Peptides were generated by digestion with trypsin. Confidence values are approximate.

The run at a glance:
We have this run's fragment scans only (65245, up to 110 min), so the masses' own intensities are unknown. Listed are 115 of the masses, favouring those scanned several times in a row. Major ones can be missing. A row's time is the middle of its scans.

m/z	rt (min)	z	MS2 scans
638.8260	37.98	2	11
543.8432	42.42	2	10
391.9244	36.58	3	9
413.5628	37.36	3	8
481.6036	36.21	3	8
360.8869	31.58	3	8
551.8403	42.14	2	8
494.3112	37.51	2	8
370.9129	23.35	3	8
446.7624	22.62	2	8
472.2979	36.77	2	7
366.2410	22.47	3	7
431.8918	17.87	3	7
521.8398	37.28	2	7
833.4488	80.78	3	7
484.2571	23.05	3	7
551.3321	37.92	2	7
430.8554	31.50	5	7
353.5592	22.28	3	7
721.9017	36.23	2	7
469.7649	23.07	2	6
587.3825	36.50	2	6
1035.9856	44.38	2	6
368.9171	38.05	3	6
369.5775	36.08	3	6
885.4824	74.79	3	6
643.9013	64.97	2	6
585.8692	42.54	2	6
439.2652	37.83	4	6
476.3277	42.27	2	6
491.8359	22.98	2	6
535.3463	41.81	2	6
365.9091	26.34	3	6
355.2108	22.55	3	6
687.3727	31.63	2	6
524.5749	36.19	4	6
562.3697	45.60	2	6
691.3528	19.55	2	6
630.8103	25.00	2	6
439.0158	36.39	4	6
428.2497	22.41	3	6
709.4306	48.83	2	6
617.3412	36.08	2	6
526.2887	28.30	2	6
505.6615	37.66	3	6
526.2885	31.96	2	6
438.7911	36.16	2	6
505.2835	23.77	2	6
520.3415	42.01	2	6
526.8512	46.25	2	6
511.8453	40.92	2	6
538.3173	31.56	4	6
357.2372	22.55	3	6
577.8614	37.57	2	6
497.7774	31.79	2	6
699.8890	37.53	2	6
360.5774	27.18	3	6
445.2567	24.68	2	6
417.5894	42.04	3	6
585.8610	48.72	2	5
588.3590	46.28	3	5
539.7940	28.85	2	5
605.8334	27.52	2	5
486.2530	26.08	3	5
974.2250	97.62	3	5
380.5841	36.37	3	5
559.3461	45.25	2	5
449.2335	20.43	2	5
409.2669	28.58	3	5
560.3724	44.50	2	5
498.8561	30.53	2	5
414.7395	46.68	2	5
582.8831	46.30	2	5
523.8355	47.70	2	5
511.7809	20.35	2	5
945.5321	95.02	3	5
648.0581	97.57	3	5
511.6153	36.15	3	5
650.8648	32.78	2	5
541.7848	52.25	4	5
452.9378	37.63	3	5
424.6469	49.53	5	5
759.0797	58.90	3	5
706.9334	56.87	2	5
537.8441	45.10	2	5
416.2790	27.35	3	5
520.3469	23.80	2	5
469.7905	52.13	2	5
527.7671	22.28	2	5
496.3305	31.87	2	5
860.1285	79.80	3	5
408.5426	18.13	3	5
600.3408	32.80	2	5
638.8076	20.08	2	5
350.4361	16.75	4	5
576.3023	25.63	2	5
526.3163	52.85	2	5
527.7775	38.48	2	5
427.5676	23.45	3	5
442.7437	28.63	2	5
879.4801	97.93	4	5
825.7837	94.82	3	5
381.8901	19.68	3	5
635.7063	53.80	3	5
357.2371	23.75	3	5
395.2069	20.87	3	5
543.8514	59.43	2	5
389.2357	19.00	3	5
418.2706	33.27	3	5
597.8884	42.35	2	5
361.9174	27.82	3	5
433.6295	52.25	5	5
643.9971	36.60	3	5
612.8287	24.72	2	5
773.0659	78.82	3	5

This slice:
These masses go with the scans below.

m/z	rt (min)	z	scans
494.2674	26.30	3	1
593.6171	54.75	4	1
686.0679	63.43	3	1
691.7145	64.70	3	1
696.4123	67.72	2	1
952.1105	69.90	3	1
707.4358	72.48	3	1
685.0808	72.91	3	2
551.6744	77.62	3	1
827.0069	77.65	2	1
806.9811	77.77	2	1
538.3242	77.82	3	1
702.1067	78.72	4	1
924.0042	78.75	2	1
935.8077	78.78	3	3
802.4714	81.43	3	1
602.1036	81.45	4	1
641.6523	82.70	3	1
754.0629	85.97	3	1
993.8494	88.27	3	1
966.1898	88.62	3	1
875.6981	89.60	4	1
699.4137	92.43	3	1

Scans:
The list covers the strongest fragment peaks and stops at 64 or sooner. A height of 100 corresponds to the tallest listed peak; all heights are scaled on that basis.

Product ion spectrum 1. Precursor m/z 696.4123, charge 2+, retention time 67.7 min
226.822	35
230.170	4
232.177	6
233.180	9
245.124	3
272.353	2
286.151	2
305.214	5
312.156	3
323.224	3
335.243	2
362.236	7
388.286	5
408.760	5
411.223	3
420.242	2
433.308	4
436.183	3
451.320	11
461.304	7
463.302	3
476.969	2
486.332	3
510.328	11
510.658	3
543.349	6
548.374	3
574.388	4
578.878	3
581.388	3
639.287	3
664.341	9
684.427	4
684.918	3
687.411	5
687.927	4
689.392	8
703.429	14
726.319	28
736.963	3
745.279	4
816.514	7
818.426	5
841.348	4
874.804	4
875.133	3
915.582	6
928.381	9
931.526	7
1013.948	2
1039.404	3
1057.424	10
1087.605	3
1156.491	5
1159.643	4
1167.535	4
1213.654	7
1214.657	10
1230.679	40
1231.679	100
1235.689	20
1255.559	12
Fragment matches: {"y7": 689.392, "y9 +IE": 931.526, "b1 +(tmtpro)-G": 362.236, "b2 +V": 461.304, "b3 +I": 574.388, "b4 +E": 703.429, "b5 +I": 816.514, "b6 +V": 915.582, "y2-NH3": 245.124, "a2": 433.308, "prec-H2O++": 687.411, "cleaved tag": 305.214}
Sequence: (tmtpro)-GVIEIVSGASR
Probability: 0.99

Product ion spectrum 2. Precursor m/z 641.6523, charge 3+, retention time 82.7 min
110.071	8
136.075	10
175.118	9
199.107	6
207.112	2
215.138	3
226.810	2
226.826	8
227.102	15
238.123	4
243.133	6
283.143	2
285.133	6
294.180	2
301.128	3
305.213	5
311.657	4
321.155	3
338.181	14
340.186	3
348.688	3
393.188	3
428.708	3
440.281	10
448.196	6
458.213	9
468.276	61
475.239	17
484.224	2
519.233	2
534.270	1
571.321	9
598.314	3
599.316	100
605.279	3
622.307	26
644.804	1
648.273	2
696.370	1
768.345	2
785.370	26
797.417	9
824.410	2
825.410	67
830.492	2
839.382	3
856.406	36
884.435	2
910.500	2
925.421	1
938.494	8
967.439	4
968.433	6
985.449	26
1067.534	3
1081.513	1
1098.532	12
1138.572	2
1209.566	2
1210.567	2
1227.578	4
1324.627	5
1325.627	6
Fragment matches: {"y1 +R": 175.118, "y2 +Y": 338.181, "y3 +H": 475.239, "y3++": 238.123, "y4 +F": 622.307, "y4++": 311.657, "y5 +Y": 785.370, "y5++": 393.188, "y6 +A": 856.406, "y6++": 428.708, "y7 +E": 985.449, "y8 +L": 1098.532, "y9 +E": 1227.578, "y10 +P": 1324.627, "b1 +(tmtpro)-Y": 468.276, "b2 +M": 599.316, "b3 +P": 696.370, "b4 +E": 825.410, "b5 +L": 938.494, "b6 +E": 1067.534, "b7 +A": 1138.572, "y2-NH3": 321.155, "y3-NH3": 458.213, "y4-NH3": 605.279, "y5-NH3": 768.345, "y6-NH3": 839.382, "y7-H2O": 967.439, "y7-H2O++": 484.224, "y8-NH3": 1081.513, "y9-H2O": 1209.566, "a1": 440.281, "a2": 571.321, "a4": 797.417, "a5": 910.500, "int(PE-CO)": 199.107, "int(EL-CO)": 215.138, "int(PE)": 227.102, "int(EL)": 243.133, "int(FH)": 285.133, "int(HY)": 301.128, "int(PEL)": 340.186, "int(YFH)": 448.196, "int(AYFH)": 519.233, "imm H": 110.071, "imm Y": 136.075, "cleaved tag": 305.213, "y9-H2O isotope": 1210.567, "y10 isotope": 1325.627}
Sequence: (tmtpro)-YMPELEAYFHYR
Probability: 0.99

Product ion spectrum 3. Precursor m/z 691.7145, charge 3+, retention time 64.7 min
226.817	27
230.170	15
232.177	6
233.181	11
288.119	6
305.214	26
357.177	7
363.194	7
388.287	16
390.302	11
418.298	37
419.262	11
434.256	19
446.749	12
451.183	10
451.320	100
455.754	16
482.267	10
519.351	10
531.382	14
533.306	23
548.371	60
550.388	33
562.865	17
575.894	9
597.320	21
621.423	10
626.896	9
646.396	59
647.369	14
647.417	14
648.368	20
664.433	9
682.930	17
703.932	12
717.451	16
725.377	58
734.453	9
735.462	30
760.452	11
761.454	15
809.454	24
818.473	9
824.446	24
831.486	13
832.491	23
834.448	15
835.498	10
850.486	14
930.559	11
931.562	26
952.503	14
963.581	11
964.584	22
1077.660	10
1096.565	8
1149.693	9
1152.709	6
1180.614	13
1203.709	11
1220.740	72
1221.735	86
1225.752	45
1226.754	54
Fragment matches: {"y1 +K(tmtpro)": 451.320, "y2 +V": 550.388, "y3 +N": 664.433, "y5 +GN": 835.498, "b2 +(tmtpro)-PM": 533.306, "b3 +I": 646.396, "b4 +Y": 809.454, "b7 +TAD": 1096.565, "y4-NH3": 761.454, "y5-NH3": 818.473, "int(TAD)": 288.119, "int(YTAD)": 451.183, "cleaved tag": 305.214}
Sequence: (tmtpro)-PMIYTADAAGNNVK(tmtpro)
Probability: 0.99

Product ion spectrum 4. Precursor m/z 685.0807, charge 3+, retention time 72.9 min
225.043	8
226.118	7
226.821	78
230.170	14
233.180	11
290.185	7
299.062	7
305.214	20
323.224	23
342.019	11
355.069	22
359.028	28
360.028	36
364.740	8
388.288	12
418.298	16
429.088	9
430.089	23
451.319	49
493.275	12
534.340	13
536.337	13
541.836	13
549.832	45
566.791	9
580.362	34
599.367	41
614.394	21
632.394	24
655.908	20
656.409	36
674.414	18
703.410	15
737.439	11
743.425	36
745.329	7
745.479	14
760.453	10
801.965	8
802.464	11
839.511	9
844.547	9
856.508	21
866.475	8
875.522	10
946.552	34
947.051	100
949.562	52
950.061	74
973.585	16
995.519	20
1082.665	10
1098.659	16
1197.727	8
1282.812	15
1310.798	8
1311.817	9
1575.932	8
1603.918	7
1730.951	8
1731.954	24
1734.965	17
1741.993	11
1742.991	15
Fragment matches: {"y1 +K(tmtpro)": 451.319, "y2 +E": 580.362, "y3 +Y": 743.425, "y4 +I": 856.508, "b4++": 364.740, "b7 +QLE": 1098.659, "b7++": 549.832, "b8 +V": 1197.727, "b8++": 599.367, "b9 +I": 1310.798, "b9++": 655.908, "b10++ +Y": 737.439, "b11++ +E": 801.965, "b3-NH3": 614.394, "b5-NH3": 839.511, "a9": 1282.812, "cleaved tag": 305.214, "b11++ isotope": 802.464}
Sequence: (tmtpro)-GRLPQLEVIYEK(tmtpro)
Probability: 0.99

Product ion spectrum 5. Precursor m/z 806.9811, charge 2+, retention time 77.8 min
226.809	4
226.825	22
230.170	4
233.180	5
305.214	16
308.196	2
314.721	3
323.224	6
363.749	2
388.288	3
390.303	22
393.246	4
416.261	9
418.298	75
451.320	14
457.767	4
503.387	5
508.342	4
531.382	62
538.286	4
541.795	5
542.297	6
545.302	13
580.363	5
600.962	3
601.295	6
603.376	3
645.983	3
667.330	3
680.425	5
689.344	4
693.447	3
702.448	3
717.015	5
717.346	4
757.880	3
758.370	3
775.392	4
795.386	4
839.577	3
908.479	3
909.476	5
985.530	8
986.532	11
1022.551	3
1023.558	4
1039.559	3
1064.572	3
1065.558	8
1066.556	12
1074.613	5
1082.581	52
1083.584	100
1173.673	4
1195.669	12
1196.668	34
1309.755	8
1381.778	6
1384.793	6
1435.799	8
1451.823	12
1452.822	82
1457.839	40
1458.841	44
Fragment matches: {"y3 +QIR": 416.261, "y4 +E": 545.302, "y6 +TE": 775.392, "y8 +PI": 985.530, "y9 +P": 1082.581, "y9++": 541.795, "y10 +L": 1195.669, "b1 +(tmtpro)-L": 418.298, "b2 +L": 531.382, "y6-NH3": 758.370, "y9-H2O": 1064.572, "y9-NH3": 1065.558, "a1": 390.303, "a2": 503.387, "int(LPP)": 308.196, "int(PPITE)": 538.286, "int(PPITEE)": 667.330, "cleaved tag": 305.214}
Sequence: (tmtpro)-LLPPITEEQIR
Probability: 0.99

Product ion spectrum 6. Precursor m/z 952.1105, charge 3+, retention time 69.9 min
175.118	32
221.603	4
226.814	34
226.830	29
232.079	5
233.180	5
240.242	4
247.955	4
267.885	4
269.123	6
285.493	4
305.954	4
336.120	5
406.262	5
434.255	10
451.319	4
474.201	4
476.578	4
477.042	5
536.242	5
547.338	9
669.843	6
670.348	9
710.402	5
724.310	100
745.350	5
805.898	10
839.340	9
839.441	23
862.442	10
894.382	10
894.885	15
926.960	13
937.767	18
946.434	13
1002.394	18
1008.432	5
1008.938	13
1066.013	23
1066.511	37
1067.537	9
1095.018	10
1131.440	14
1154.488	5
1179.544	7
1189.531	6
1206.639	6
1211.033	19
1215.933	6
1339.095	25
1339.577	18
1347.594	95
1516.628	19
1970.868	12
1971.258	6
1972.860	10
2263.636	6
Fragment matches: {"y1 +R": 175.118, "y4 +TME": 536.242, "y6 +GM": 724.310, "y7 +D": 839.340, "y8 +Y": 1002.394, "y9 +E": 1131.440, "y13": 1516.628, "y15++ +RD": 894.382, "y17++ +VE": 1008.432, "y19++ +YE": 1154.488, "y20++ +L": 1211.033, "b1 +(tmtpro)-E": 434.255, "b2 +L": 547.338, "b3 +Y": 710.402, "b4 +E": 839.441, "b6 +VE": 1067.537, "b8++ +RD": 669.843, "b11++ +GNT": 805.898, "b12++ +I": 862.442, "b13++ +E": 926.960, "b15++ +YD": 1066.013, "b7-NH3": 1206.639, "a1": 406.262, "prec-NH3+++": 946.434, "int(YDG)": 336.120, "b8++ isotope": 670.348, "y15++ isotope": 894.885, "b15++ isotope": 1066.511}
Sequence: (tmtpro)-ELYEVERDGNTIEYDGMTMER
Probability: 0.99

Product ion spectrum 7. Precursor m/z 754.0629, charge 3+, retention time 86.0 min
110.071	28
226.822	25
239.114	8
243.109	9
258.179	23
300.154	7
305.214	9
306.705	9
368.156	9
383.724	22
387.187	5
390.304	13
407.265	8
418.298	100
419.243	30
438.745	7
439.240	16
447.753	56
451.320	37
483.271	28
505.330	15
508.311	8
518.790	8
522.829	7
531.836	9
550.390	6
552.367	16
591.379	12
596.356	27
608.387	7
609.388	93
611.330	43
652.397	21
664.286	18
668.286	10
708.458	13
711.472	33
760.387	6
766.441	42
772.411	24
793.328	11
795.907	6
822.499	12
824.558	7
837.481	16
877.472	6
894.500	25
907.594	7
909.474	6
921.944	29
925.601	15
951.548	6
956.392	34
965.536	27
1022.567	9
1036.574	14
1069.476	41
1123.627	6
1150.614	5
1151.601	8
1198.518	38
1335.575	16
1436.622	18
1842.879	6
Fragment matches: {"y5": 664.286, "y6 +E": 793.328, "y7 +Y": 956.392, "y8 +I": 1069.476, "y9 +E": 1198.518, "y10 +H": 1335.575, "y10++": 668.286, "y11 +T": 1436.622, "y15": 1842.879, "y15++": 921.944, "b1 +(tmtpro)-I": 418.298, "b4 +PPV": 711.472, "b5 +I": 824.558, "b6 +T": 925.601, "b7++ +H": 531.836, "b8++ +E": 596.356, "b6-H2O": 907.594, "b7-H2O++": 522.829, "a1": 390.304, "int(THE)": 368.156, "int(PPVI)": 407.265, "int(PPVIT)": 508.311, "imm H": 110.071, "cleaved tag": 305.214}
Sequence: (tmtpro)-IPPVITHEIYEGWMDR
Probability: 0.99
Looks chimeric with: (tmtpro)-ISFNAGAANASIDALGLTAENVGTK(tmtpro) (4+), giving y1 451.320, b2 505.330, y2 552.367, y3 609.388, b3 652.397, y4 708.458, b4 766.441, y5 822.499, b5 837.481, b6 894.500, b7 965.536, b8 1036.574, y8 1123.627, b9 1150.614

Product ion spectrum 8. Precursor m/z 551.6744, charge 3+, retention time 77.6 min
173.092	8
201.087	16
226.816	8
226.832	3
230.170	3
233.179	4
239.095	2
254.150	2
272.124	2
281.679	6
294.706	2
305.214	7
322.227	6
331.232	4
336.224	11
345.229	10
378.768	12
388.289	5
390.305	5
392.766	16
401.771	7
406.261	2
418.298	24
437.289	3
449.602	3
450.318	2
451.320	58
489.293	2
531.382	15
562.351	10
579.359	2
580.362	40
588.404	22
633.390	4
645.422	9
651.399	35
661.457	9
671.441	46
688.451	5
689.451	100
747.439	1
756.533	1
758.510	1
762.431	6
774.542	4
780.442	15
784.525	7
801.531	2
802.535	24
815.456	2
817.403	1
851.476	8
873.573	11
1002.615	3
Fragment matches: {"y1 +K(tmtpro)": 451.320, "y2 +E": 580.362, "y3 +A": 651.399, "y4 +E": 780.442, "y5 +A": 851.476, "b1 +(tmtpro)-I": 418.298, "b2 +L": 531.382, "b3 +G": 588.404, "b4 +T": 689.451, "b5 +I": 802.535, "b6 +A": 873.573, "b7 +E": 1002.615, "y2-H2O": 562.351, "y2-H2O++": 281.679, "y3-H2O": 633.390, "y4-H2O": 762.431, "b4-H2O": 671.441, "b5-H2O": 784.525, "a1": 390.305, "a4": 661.457, "a5": 774.542, "int(AE-CO)": 173.092, "int(AE)": 201.087, "int(AEA)": 272.124, "cleaved tag": 305.214}
Sequence: (tmtpro)-ILGTIAEAEK(tmtpro)
Probability: 0.99

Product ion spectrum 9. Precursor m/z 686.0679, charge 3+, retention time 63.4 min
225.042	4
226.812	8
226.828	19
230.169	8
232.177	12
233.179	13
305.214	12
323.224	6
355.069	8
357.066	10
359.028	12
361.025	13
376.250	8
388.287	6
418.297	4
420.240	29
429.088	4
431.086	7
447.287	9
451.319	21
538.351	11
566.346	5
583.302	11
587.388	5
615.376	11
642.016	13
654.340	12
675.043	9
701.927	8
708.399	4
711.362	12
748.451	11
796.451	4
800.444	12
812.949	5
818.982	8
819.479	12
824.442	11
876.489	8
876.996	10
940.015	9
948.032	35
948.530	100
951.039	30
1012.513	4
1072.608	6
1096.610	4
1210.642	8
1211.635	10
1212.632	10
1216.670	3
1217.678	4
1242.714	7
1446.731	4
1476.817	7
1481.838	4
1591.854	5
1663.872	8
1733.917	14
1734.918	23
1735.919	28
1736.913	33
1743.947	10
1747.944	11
Fragment matches: {"y1 +K(tmtpro)": 451.319, "y2 +S": 538.351, "y4 +DF": 800.444, "y7++ +GIK(tmtpro)": 701.927, "y9++ +YA": 818.982, "b1 +(tmtpro)-D": 420.240, "b2 +Y": 583.302, "b3 +A": 654.340, "b4 +G": 711.362, "b5 +I": 824.442, "a5": 796.451, "cleaved tag": 305.214, "y9++ isotope": 819.479}
Sequence: (tmtpro)-DYAGIK(tmtpro)DFSK(tmtpro)
Probability: 0.99

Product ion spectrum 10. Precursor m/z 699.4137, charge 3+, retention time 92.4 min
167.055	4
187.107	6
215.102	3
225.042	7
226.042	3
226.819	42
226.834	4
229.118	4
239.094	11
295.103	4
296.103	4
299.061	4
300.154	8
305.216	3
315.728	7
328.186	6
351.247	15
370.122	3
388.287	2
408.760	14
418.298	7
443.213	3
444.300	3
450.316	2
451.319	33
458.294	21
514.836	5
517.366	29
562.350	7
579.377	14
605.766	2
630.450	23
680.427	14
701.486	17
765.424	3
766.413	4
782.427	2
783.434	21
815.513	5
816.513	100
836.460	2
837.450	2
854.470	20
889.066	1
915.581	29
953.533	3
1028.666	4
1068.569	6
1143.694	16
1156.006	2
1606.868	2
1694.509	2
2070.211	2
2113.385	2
Fragment matches: {"y1 +K(tmtpro)": 451.319, "y2 +Q": 579.377, "y3 +T": 680.427, "y4 +C": 783.434, "y5 +A": 854.470, "y6 +V": 953.533, "y7 +D": 1068.569, "b1 +(tmtpro)-L": 418.298, "b2 +V": 517.366, "b3 +L": 630.450, "b4 +A": 701.486, "b5 +D": 816.513, "b6 +V": 915.581, "b7 +L": 1028.666, "b8 +D": 1143.694, "y2-NH3": 562.350, "y4-H2O": 765.424, "y4-NH3": 766.413, "y5-H2O": 836.460, "y5-NH3": 837.450, "int(DV-CO)": 187.107, "int(DV)": 215.102, "int(LD)": 229.118, "int(LAD)": 300.154, "int(DVL)": 328.186, "int(DVLD)": 443.213, "cleaved tag": 305.216}
Sequence: (tmtpro)-LVLADVLDVACTQK(tmtpro)
Probability: 0.99

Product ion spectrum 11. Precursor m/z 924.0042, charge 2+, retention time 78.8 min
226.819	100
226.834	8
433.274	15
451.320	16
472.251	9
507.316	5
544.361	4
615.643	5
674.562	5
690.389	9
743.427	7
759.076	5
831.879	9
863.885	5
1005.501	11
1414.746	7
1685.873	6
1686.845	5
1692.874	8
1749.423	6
Fragment matches: {"y1 +K(tmtpro)": 451.320, "y3 +EY": 743.427, "y8": 1414.746, "b1 +(tmtpro)-Q": 433.274, "b3 +WA": 690.389}
Sequence: (tmtpro)-QWAWEVEYK(tmtpro)
Probability: 0.99

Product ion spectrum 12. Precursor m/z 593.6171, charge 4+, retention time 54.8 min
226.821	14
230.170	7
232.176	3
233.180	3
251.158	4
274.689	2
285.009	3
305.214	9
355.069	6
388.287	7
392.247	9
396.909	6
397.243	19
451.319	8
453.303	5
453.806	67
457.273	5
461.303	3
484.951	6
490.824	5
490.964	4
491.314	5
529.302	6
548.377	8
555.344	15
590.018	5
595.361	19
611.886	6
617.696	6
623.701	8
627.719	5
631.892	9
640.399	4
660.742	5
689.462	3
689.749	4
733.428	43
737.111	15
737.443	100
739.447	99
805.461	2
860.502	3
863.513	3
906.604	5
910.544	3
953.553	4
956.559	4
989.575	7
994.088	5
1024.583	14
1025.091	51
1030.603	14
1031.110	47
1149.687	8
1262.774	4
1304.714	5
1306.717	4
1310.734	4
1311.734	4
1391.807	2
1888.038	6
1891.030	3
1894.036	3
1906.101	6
Fragment matches: {"y5": 906.604, "y5++": 453.806, "y8 +GAD": 1149.687, "y9 +I": 1262.774, "y9++": 631.892, "y10 +E": 1391.807, "y12+++ +GK(tmtpro)": 627.719, "y13+++ +V": 660.742, "b1 +(tmtpro)-S": 392.247, "b2 +V": 491.314, "b4++ +GK(tmtpro)": 490.824, "b5++ +E": 555.344, "b6++ +I": 611.886, "b7++ +G": 640.399, "b9++ +AD": 733.428, "y3-NH3": 689.462, "cleaved tag": 305.214}
Sequence: (tmtpro)-SVGK(tmtpro)EIGADVTVK(tmtpro)R
Probability: 0.99

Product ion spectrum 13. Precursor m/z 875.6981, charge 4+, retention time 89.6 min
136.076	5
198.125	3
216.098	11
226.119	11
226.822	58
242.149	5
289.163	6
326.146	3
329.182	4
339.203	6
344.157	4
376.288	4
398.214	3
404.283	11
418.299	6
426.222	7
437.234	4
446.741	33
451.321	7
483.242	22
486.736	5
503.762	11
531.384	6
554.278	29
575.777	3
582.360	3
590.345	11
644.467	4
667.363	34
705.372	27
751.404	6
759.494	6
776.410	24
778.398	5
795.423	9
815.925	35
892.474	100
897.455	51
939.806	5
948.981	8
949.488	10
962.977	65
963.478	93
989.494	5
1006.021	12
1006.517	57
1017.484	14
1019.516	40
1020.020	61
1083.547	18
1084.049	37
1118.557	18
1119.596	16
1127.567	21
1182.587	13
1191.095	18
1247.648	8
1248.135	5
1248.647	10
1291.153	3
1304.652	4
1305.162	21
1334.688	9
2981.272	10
Fragment matches: {"y3 +GGR": 289.163, "y4 +H": 426.222, "y5 +G": 483.242, "y6 +A": 554.278, "y7 +L": 667.363, "y8 +Q": 795.423, "y8++": 398.214, "y9 +P": 892.474, "y9++": 446.741, "y10 +N": 1006.517, "y10++": 503.762, "y11 +I": 1119.596, "y12 +Q": 1247.648, "y13 +S": 1334.688, "y20++": 1127.567, "b1 +(tmtpro)-V": 404.283, "b3 +AD": 590.345, "b4 +D": 705.372, "b5 +A": 776.410, "b11++": 751.404, "b12++ +E": 815.925, "b13++ +Y": 897.455, "b14++ +M": 962.977, "b15++ +L": 1019.516, "b16++ +Q": 1083.547, "b18++ +SQ": 1191.095, "b20++ +IN": 1304.652, "y8-NH3": 778.398, "y10-NH3": 989.494, "y23-H2O++": 1305.162, "b17-NH3++": 1118.557, "b18-NH3++": 1182.587, "a1": 376.288, "int(PQ-CO)": 198.125, "int(QS)": 216.098, "int(PQ)": 226.119, "int(LQ)": 242.149, "int(QSQ-H2O)": 326.146, "int(LQS)": 329.182, "int(PQL)": 339.203, "int(QSQ)": 344.157, "imm Y": 136.076, "b14++ isotope": 963.478, "b15++ isotope": 1020.020, "b16++ isotope": 1084.049, "y12 isotope": 1248.647}
Sequence: (tmtpro)-VADDAPLMERVEYMLQSQINPQLAGHGGR
Probability: 0.99

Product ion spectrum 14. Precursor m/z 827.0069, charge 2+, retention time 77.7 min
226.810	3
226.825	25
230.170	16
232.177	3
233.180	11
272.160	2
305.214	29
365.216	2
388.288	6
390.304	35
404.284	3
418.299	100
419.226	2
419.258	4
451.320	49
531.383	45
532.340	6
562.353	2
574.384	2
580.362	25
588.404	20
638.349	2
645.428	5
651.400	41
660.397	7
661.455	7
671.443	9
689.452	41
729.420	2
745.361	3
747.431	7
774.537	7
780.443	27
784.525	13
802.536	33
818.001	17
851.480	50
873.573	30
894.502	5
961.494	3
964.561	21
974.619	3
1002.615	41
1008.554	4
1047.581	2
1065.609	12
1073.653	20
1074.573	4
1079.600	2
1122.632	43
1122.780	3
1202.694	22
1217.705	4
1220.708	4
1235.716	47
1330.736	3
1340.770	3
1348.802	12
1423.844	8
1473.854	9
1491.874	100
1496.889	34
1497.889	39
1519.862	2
The same neutral mass as scan 8, at another charge and at about the same time. Shared peaks include that scan's b5, b6, b7, y1, y2, y3, y4 and y5.
Fragment matches: {"y1 +K(tmtpro)": 451.320, "y2 +E": 580.362, "y3 +A": 651.400, "y4 +E": 780.443, "y5 +A": 851.480, "y6 +I": 964.561, "y7 +T": 1065.609, "y8 +G": 1122.632, "y9 +L": 1235.716, "b1 +(tmtpro)-I": 418.299, "b2 +L": 531.383, "b3 +G": 588.404, "b4 +T": 689.452, "b5 +I": 802.536, "b6 +A": 873.573, "b7 +E": 1002.615, "b8 +A": 1073.653, "b9 +E": 1202.694, "y2-H2O": 562.353, "y9-H2O": 1217.705, "b4-H2O": 671.443, "b5-H2O": 784.525, "a1": 390.304, "a4": 661.455, "a5": 774.537, "a7": 974.619, "prec-H2O++": 818.001, "int(LGT)": 272.160, "cleaved tag": 305.214}
Sequence: (tmtpro)-ILGTIAEAEK(tmtpro)
Probability: 0.99

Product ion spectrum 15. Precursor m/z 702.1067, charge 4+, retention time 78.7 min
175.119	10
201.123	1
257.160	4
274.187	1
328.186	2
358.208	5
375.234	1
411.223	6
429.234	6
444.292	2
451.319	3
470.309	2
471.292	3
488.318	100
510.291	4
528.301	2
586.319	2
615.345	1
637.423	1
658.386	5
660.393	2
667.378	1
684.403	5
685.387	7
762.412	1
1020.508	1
Fragment matches: {"y1 +K(tmtpro)": 451.319, "y3 +SV": 637.423, "b2 +(tmtpro)-YF": 615.345, "b3 +F": 762.412, "b6 +NSG": 1020.508}
Sequence: (tmtpro)-YFFNSGISSSDGDSLASESVK(tmtpro)
Probability: 0.90

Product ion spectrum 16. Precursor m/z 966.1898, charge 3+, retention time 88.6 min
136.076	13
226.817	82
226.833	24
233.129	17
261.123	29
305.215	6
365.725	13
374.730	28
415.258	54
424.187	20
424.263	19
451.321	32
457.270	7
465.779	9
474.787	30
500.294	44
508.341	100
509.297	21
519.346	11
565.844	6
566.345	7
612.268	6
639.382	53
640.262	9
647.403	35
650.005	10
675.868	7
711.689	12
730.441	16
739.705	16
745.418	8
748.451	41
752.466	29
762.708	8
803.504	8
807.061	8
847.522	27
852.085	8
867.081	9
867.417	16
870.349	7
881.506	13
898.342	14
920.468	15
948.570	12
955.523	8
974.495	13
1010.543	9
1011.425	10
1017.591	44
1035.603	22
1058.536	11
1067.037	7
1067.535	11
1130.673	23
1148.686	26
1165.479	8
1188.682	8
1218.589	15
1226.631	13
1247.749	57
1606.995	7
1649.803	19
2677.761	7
Fragment matches: {"y1 +K(tmtpro)": 451.321, "y2 +G": 508.341, "y3 +M": 639.382, "y4 +L": 752.466, "y5 +E": 881.506, "y6 +E": 1010.543, "y8 +SE": 1226.631, "y11 +PYY": 1649.803, "b2 +(tmtpro)-TL": 519.346, "b3 +Q": 647.403, "b4 +T": 748.451, "b5 +V": 847.522, "b6 +T": 948.570, "b7 +S": 1035.603, "b8 +L": 1148.686, "b9 +V": 1247.749, "b4-H2O": 730.441, "b7-H2O": 1017.591, "b8-H2O": 1130.673, "int(PY-CO)": 233.129, "int(PY)": 261.123, "int(PYY)": 424.187, "int(PYYSE)": 640.262, "imm Y": 136.076, "cleaved tag": 305.215}
Sequence: (tmtpro)-TLQTVTSLVPYYSEEELMGK(tmtpro)
Probability: 0.99

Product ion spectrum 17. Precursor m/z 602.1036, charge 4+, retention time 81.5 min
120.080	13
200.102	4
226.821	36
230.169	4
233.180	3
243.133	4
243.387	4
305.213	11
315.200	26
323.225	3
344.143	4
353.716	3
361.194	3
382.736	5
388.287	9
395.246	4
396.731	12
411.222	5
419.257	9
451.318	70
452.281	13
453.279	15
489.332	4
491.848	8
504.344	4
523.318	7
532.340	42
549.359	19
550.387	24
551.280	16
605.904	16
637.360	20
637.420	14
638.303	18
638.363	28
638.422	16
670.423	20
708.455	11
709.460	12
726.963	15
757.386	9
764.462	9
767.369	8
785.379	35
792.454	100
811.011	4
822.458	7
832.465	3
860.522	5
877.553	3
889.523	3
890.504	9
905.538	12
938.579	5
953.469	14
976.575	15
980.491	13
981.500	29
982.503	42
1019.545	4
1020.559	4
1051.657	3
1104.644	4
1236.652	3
Fragment matches: {"y1 +K(tmtpro)": 451.318, "y2 +V": 550.387, "y3++ +K(tmtpro)": 491.848, "y4++ +D": 549.359, "y5++ +I": 605.904, "y6++ +E": 670.423, "y7++ +I": 726.963, "y9++ +PA": 811.011, "b2 +(tmtpro)-MD": 551.280, "b4 +SF": 785.379, "b6 +PA": 953.469, "y12-H2O++": 976.575, "b4-H2O": 767.369, "a4": 757.386, "int(PAIE)": 411.222, "imm F": 120.080, "cleaved tag": 305.213}
Sequence: (tmtpro)-MDSFPAIEIDK(tmtpro)VK(tmtpro)
Probability: 0.99
Looks chimeric with: (tmtpro)-FANLDDLASVK(tmtpro) (3+), giving b2 523.318, b3 637.360, y3 637.420, y4 708.455, b6 980.491

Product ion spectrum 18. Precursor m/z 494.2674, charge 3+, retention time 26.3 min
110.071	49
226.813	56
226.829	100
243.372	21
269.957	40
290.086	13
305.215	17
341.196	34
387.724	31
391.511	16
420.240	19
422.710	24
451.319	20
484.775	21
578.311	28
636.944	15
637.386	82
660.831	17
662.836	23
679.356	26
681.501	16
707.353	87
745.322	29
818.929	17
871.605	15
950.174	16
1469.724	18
Fragment matches: {"y1 +K(tmtpro)": 451.319, "y3 +GE": 637.386, "y4++ +H": 387.724, "b1 +(tmtpro)-D": 420.240, "b3 +SA": 578.311, "b4 +E": 707.353, "b5++ +H": 422.710, "a4": 679.356, "imm H": 110.071, "cleaved tag": 305.215}
Sequence: (tmtpro)-DSAEHGEK(tmtpro)
Probability: 0.99

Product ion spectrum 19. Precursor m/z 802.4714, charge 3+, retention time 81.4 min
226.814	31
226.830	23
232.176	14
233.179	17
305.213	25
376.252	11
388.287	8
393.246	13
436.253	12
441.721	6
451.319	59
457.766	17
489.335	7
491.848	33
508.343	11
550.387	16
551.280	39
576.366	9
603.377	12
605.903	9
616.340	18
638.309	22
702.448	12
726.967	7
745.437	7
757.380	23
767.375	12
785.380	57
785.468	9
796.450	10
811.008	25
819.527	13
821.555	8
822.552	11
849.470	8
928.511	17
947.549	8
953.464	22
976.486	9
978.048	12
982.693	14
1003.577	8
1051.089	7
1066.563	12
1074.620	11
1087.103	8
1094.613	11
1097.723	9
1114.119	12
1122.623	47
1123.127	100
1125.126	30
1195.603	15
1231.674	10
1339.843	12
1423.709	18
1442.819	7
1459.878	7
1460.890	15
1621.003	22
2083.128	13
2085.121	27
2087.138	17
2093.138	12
The same neutral mass as scan 17, in a different charge state and at about the same time. Recurring here: that scan's b4, b6, y1, y2, y3++, y5++, y7++ and y9++.
Fragment matches: {"y1 +K(tmtpro)": 451.319, "y2 +V": 550.387, "y3 +K(tmtpro)": 982.693, "y3++": 491.848, "y4 +D": 1097.723, "y5++ +I": 605.903, "y6 +E": 1339.843, "y7++ +I": 726.967, "y9 +PA": 1621.003, "y9++": 811.008, "b1 +(tmtpro)-M": 436.253, "b2 +D": 551.280, "b3 +S": 638.309, "b4 +F": 785.380, "b6 +PA": 953.464, "b7 +I": 1066.563, "b8 +E": 1195.603, "b10 +ID": 1423.709, "b11++ +K(tmtpro)": 928.511, "b12++ +V": 978.048, "b4-H2O": 767.375, "a4": 757.380, "prec-H2O+++": 796.450, "cleaved tag": 305.213}
Sequence: (tmtpro)-MDSFPAIEIDK(tmtpro)VK(tmtpro)
Probability: 0.99

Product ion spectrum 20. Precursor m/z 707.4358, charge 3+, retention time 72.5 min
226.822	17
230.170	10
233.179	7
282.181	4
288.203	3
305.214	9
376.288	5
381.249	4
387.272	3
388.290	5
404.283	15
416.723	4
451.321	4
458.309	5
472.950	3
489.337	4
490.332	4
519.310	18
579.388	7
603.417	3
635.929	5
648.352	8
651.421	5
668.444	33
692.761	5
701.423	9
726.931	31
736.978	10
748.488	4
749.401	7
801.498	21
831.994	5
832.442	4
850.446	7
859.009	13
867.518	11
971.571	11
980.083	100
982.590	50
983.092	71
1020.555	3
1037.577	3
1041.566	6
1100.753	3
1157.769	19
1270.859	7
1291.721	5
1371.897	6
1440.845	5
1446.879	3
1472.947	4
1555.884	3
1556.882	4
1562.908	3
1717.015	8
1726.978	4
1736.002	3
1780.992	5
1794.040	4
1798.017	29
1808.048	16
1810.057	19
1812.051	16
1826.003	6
Fragment matches: {"y2 +IR": 288.203, "y3 +V": 387.272, "y4 +A": 458.309, "y6 +PL": 668.444, "y7 +K(tmtpro)": 1100.753, "y8 +G": 1157.769, "y8++": 579.388, "y9 +L": 1270.859, "y9++": 635.929, "y10 +T": 1371.897, "y11 +T": 1472.947, "y11++": 736.978, "y12++ +E": 801.498, "y13 +D": 1717.015, "y13++": 859.009, "b1 +(tmtpro)-V": 404.283, "b2 +D": 519.310, "b3 +E": 648.352, "b4 +T": 749.401, "b5 +T": 850.446, "b7 +LG": 1020.555, "b8++ +K(tmtpro)": 726.931, "b10++ +PL": 831.994, "b11++ +A": 867.518, "y6-NH3": 651.421, "b5-H2O": 832.442, "a1": 376.288, "int(PLA)": 282.181, "int(PLAV)": 381.249, "int(LGK(tmtpro))": 603.417, "cleaved tag": 305.214}
Sequence: (tmtpro)-VDETTLGK(tmtpro)PLAVIR
Probability: 0.99

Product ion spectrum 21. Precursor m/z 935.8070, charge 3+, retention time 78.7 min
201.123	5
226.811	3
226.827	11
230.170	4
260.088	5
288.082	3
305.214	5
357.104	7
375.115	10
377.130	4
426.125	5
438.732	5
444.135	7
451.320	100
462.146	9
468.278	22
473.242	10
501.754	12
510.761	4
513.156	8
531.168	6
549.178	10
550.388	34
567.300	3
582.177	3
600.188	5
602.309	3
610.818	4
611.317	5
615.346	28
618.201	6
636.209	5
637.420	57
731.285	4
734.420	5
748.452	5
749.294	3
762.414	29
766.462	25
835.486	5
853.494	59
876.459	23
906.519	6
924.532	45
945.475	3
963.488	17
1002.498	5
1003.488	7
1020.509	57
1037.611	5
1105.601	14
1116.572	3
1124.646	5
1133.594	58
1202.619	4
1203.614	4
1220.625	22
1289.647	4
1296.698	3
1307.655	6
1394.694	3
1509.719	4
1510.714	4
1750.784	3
Same neutral mass as scan 15, at another charge and at about the same time. Shared peaks include that scan's b2, b3, b6, y1 and y3.
Fragment matches: {"y1 +K(tmtpro)": 451.320, "y2 +V": 550.388, "y3 +S": 637.420, "y4 +E": 766.462, "y5 +S": 853.494, "y6 +A": 924.532, "y7 +L": 1037.611, "y8 +S": 1124.646, "y10 +GD": 1296.698, "b1 +(tmtpro)-Y": 468.278, "b2 +F": 615.346, "b3 +F": 762.414, "b4 +N": 876.459, "b5 +S": 963.488, "b6 +G": 1020.509, "b7 +I": 1133.594, "b8 +S": 1220.625, "b9 +S": 1307.655, "b10 +S": 1394.694, "b11 +D": 1509.719, "y4-H2O": 748.452, "y5-H2O": 835.486, "y6-H2O": 906.519, "b5-H2O": 945.475, "b6-H2O": 1002.498, "b6-NH3": 1003.488, "b7-NH3": 1116.572, "b8-H2O": 1202.619, "b9-H2O": 1289.647, "b14-H2O": 1750.784, "a3": 734.420, "a7": 1105.601, "int(IS)": 201.123, "int(SDG)": 260.088, "int(DGD)": 288.082, "int(SDGD)": 375.115, "int(SSSD)": 377.130, "cleaved tag": 305.214, "b8-H2O isotope": 1203.614, "b11 isotope": 1510.714}
Sequence: (tmtpro)-YFFNSGISSSDGDSLASESVK(tmtpro)
Probability: 0.99

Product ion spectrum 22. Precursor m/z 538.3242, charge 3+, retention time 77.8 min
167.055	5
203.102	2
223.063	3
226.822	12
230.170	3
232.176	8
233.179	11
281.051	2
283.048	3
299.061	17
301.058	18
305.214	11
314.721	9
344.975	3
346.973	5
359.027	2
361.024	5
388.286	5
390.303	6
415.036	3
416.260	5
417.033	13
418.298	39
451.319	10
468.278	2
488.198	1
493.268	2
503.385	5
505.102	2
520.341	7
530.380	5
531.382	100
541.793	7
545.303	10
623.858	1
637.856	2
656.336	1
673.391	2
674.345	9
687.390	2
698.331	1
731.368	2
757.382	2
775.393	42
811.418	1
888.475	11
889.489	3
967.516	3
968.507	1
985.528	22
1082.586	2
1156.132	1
Same neutral mass as scan 5, at another charge and at about the same time. Recurring here: scan 5's b1, b2, y3, y4, y6, y8, y9 and y9++.
Fragment matches: {"y3 +QIR": 416.260, "y4 +E": 545.303, "y5 +E": 674.345, "y6 +T": 775.393, "y7 +I": 888.475, "y8 +P": 985.528, "y8++": 493.268, "y9 +P": 1082.586, "y9++": 541.793, "b1 +(tmtpro)-L": 418.298, "b2 +L": 531.382, "y5-H2O": 656.336, "y6-H2O": 757.382, "y8-H2O": 967.516, "y8-NH3": 968.507, "a1": 390.303, "a2": 503.385, "int(TEEQ)": 488.198, "int(PITEEQ)": 698.331, "cleaved tag": 305.214}
Sequence: (tmtpro)-LLPPITEEQIR
Probability: 0.99

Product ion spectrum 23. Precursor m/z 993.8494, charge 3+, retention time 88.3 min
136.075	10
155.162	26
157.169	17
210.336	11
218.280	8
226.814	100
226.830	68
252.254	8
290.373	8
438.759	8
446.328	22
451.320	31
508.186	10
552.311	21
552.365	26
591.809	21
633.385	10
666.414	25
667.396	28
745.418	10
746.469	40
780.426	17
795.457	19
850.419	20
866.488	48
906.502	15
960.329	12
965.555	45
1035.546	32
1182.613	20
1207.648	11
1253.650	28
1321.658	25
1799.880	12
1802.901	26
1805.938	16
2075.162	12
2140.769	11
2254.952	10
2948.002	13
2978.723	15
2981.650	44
Fragment matches: {"y1 +K(tmtpro)": 451.320, "y2 +T": 552.365, "y3 +D": 667.396, "y4 +Q": 795.457, "y5 +A": 866.488, "y6 +V": 965.555, "b3 +(tmtpro)-TNL": 633.385, "b4 +L": 746.469, "b5 +C(cam)": 906.502, "b6 +E": 1035.546, "b7 +F": 1182.613, "b8 +A": 1253.650, "int(C(cam)EFA)": 508.186}
Sequence: (tmtpro)-TNLLC(cam)EFAFNNAESVVAQDTK(tmtpro)
Probability: 0.99

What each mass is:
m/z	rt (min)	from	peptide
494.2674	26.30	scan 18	(tmtpro)-DSAEHGEK(tmtpro)
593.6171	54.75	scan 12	(tmtpro)-SVGK(tmtpro)EIGADVTVK(tmtpro)R
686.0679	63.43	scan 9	(tmtpro)-DYAGIK(tmtpro)DFSK(tmtpro)
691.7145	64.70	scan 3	(tmtpro)-PMIYTADAAGNNVK(tmtpro)
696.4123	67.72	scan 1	(tmtpro)-GVIEIVSGASR
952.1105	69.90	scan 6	(tmtpro)-ELYEVERDGNTIEYDGMTMER
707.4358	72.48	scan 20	(tmtpro)-VDETTLGK(tmtpro)PLAVIR
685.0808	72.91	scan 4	(tmtpro)-GRLPQLEVIYEK(tmtpro)
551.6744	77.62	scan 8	(tmtpro)-ILGTIAEAEK(tmtpro)
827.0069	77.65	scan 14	(tmtpro)-ILGTIAEAEK(tmtpro)
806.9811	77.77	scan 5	(tmtpro)-LLPPITEEQIR
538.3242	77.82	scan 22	(tmtpro)-LLPPITEEQIR
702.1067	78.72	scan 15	(tmtpro)-YFFNSGISSSDGDSLASESVK(tmtpro)
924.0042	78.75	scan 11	(tmtpro)-QWAWEVEYK(tmtpro)
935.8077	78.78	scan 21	(tmtpro)-YFFNSGISSSDGDSLASESVK(tmtpro)
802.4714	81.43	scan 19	(tmtpro)-MDSFPAIEIDK(tmtpro)VK(tmtpro)
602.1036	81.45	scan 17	(tmtpro)-MDSFPAIEIDK(tmtpro)VK(tmtpro)
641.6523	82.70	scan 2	(tmtpro)-YMPELEAYFHYR
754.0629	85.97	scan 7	(tmtpro)-IPPVITHEIYEGWMDR
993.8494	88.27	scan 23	(tmtpro)-TNLLC(cam)EFAFNNAESVVAQDTK(tmtpro)
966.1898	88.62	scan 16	(tmtpro)-TLQTVTSLVPYYSEEELMGK(tmtpro)
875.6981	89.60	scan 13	(tmtpro)-VADDAPLMERVEYMLQSQINPQLAGHGGR
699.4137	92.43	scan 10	(tmtpro)-LVLADVLDVACTQK(tmtpro)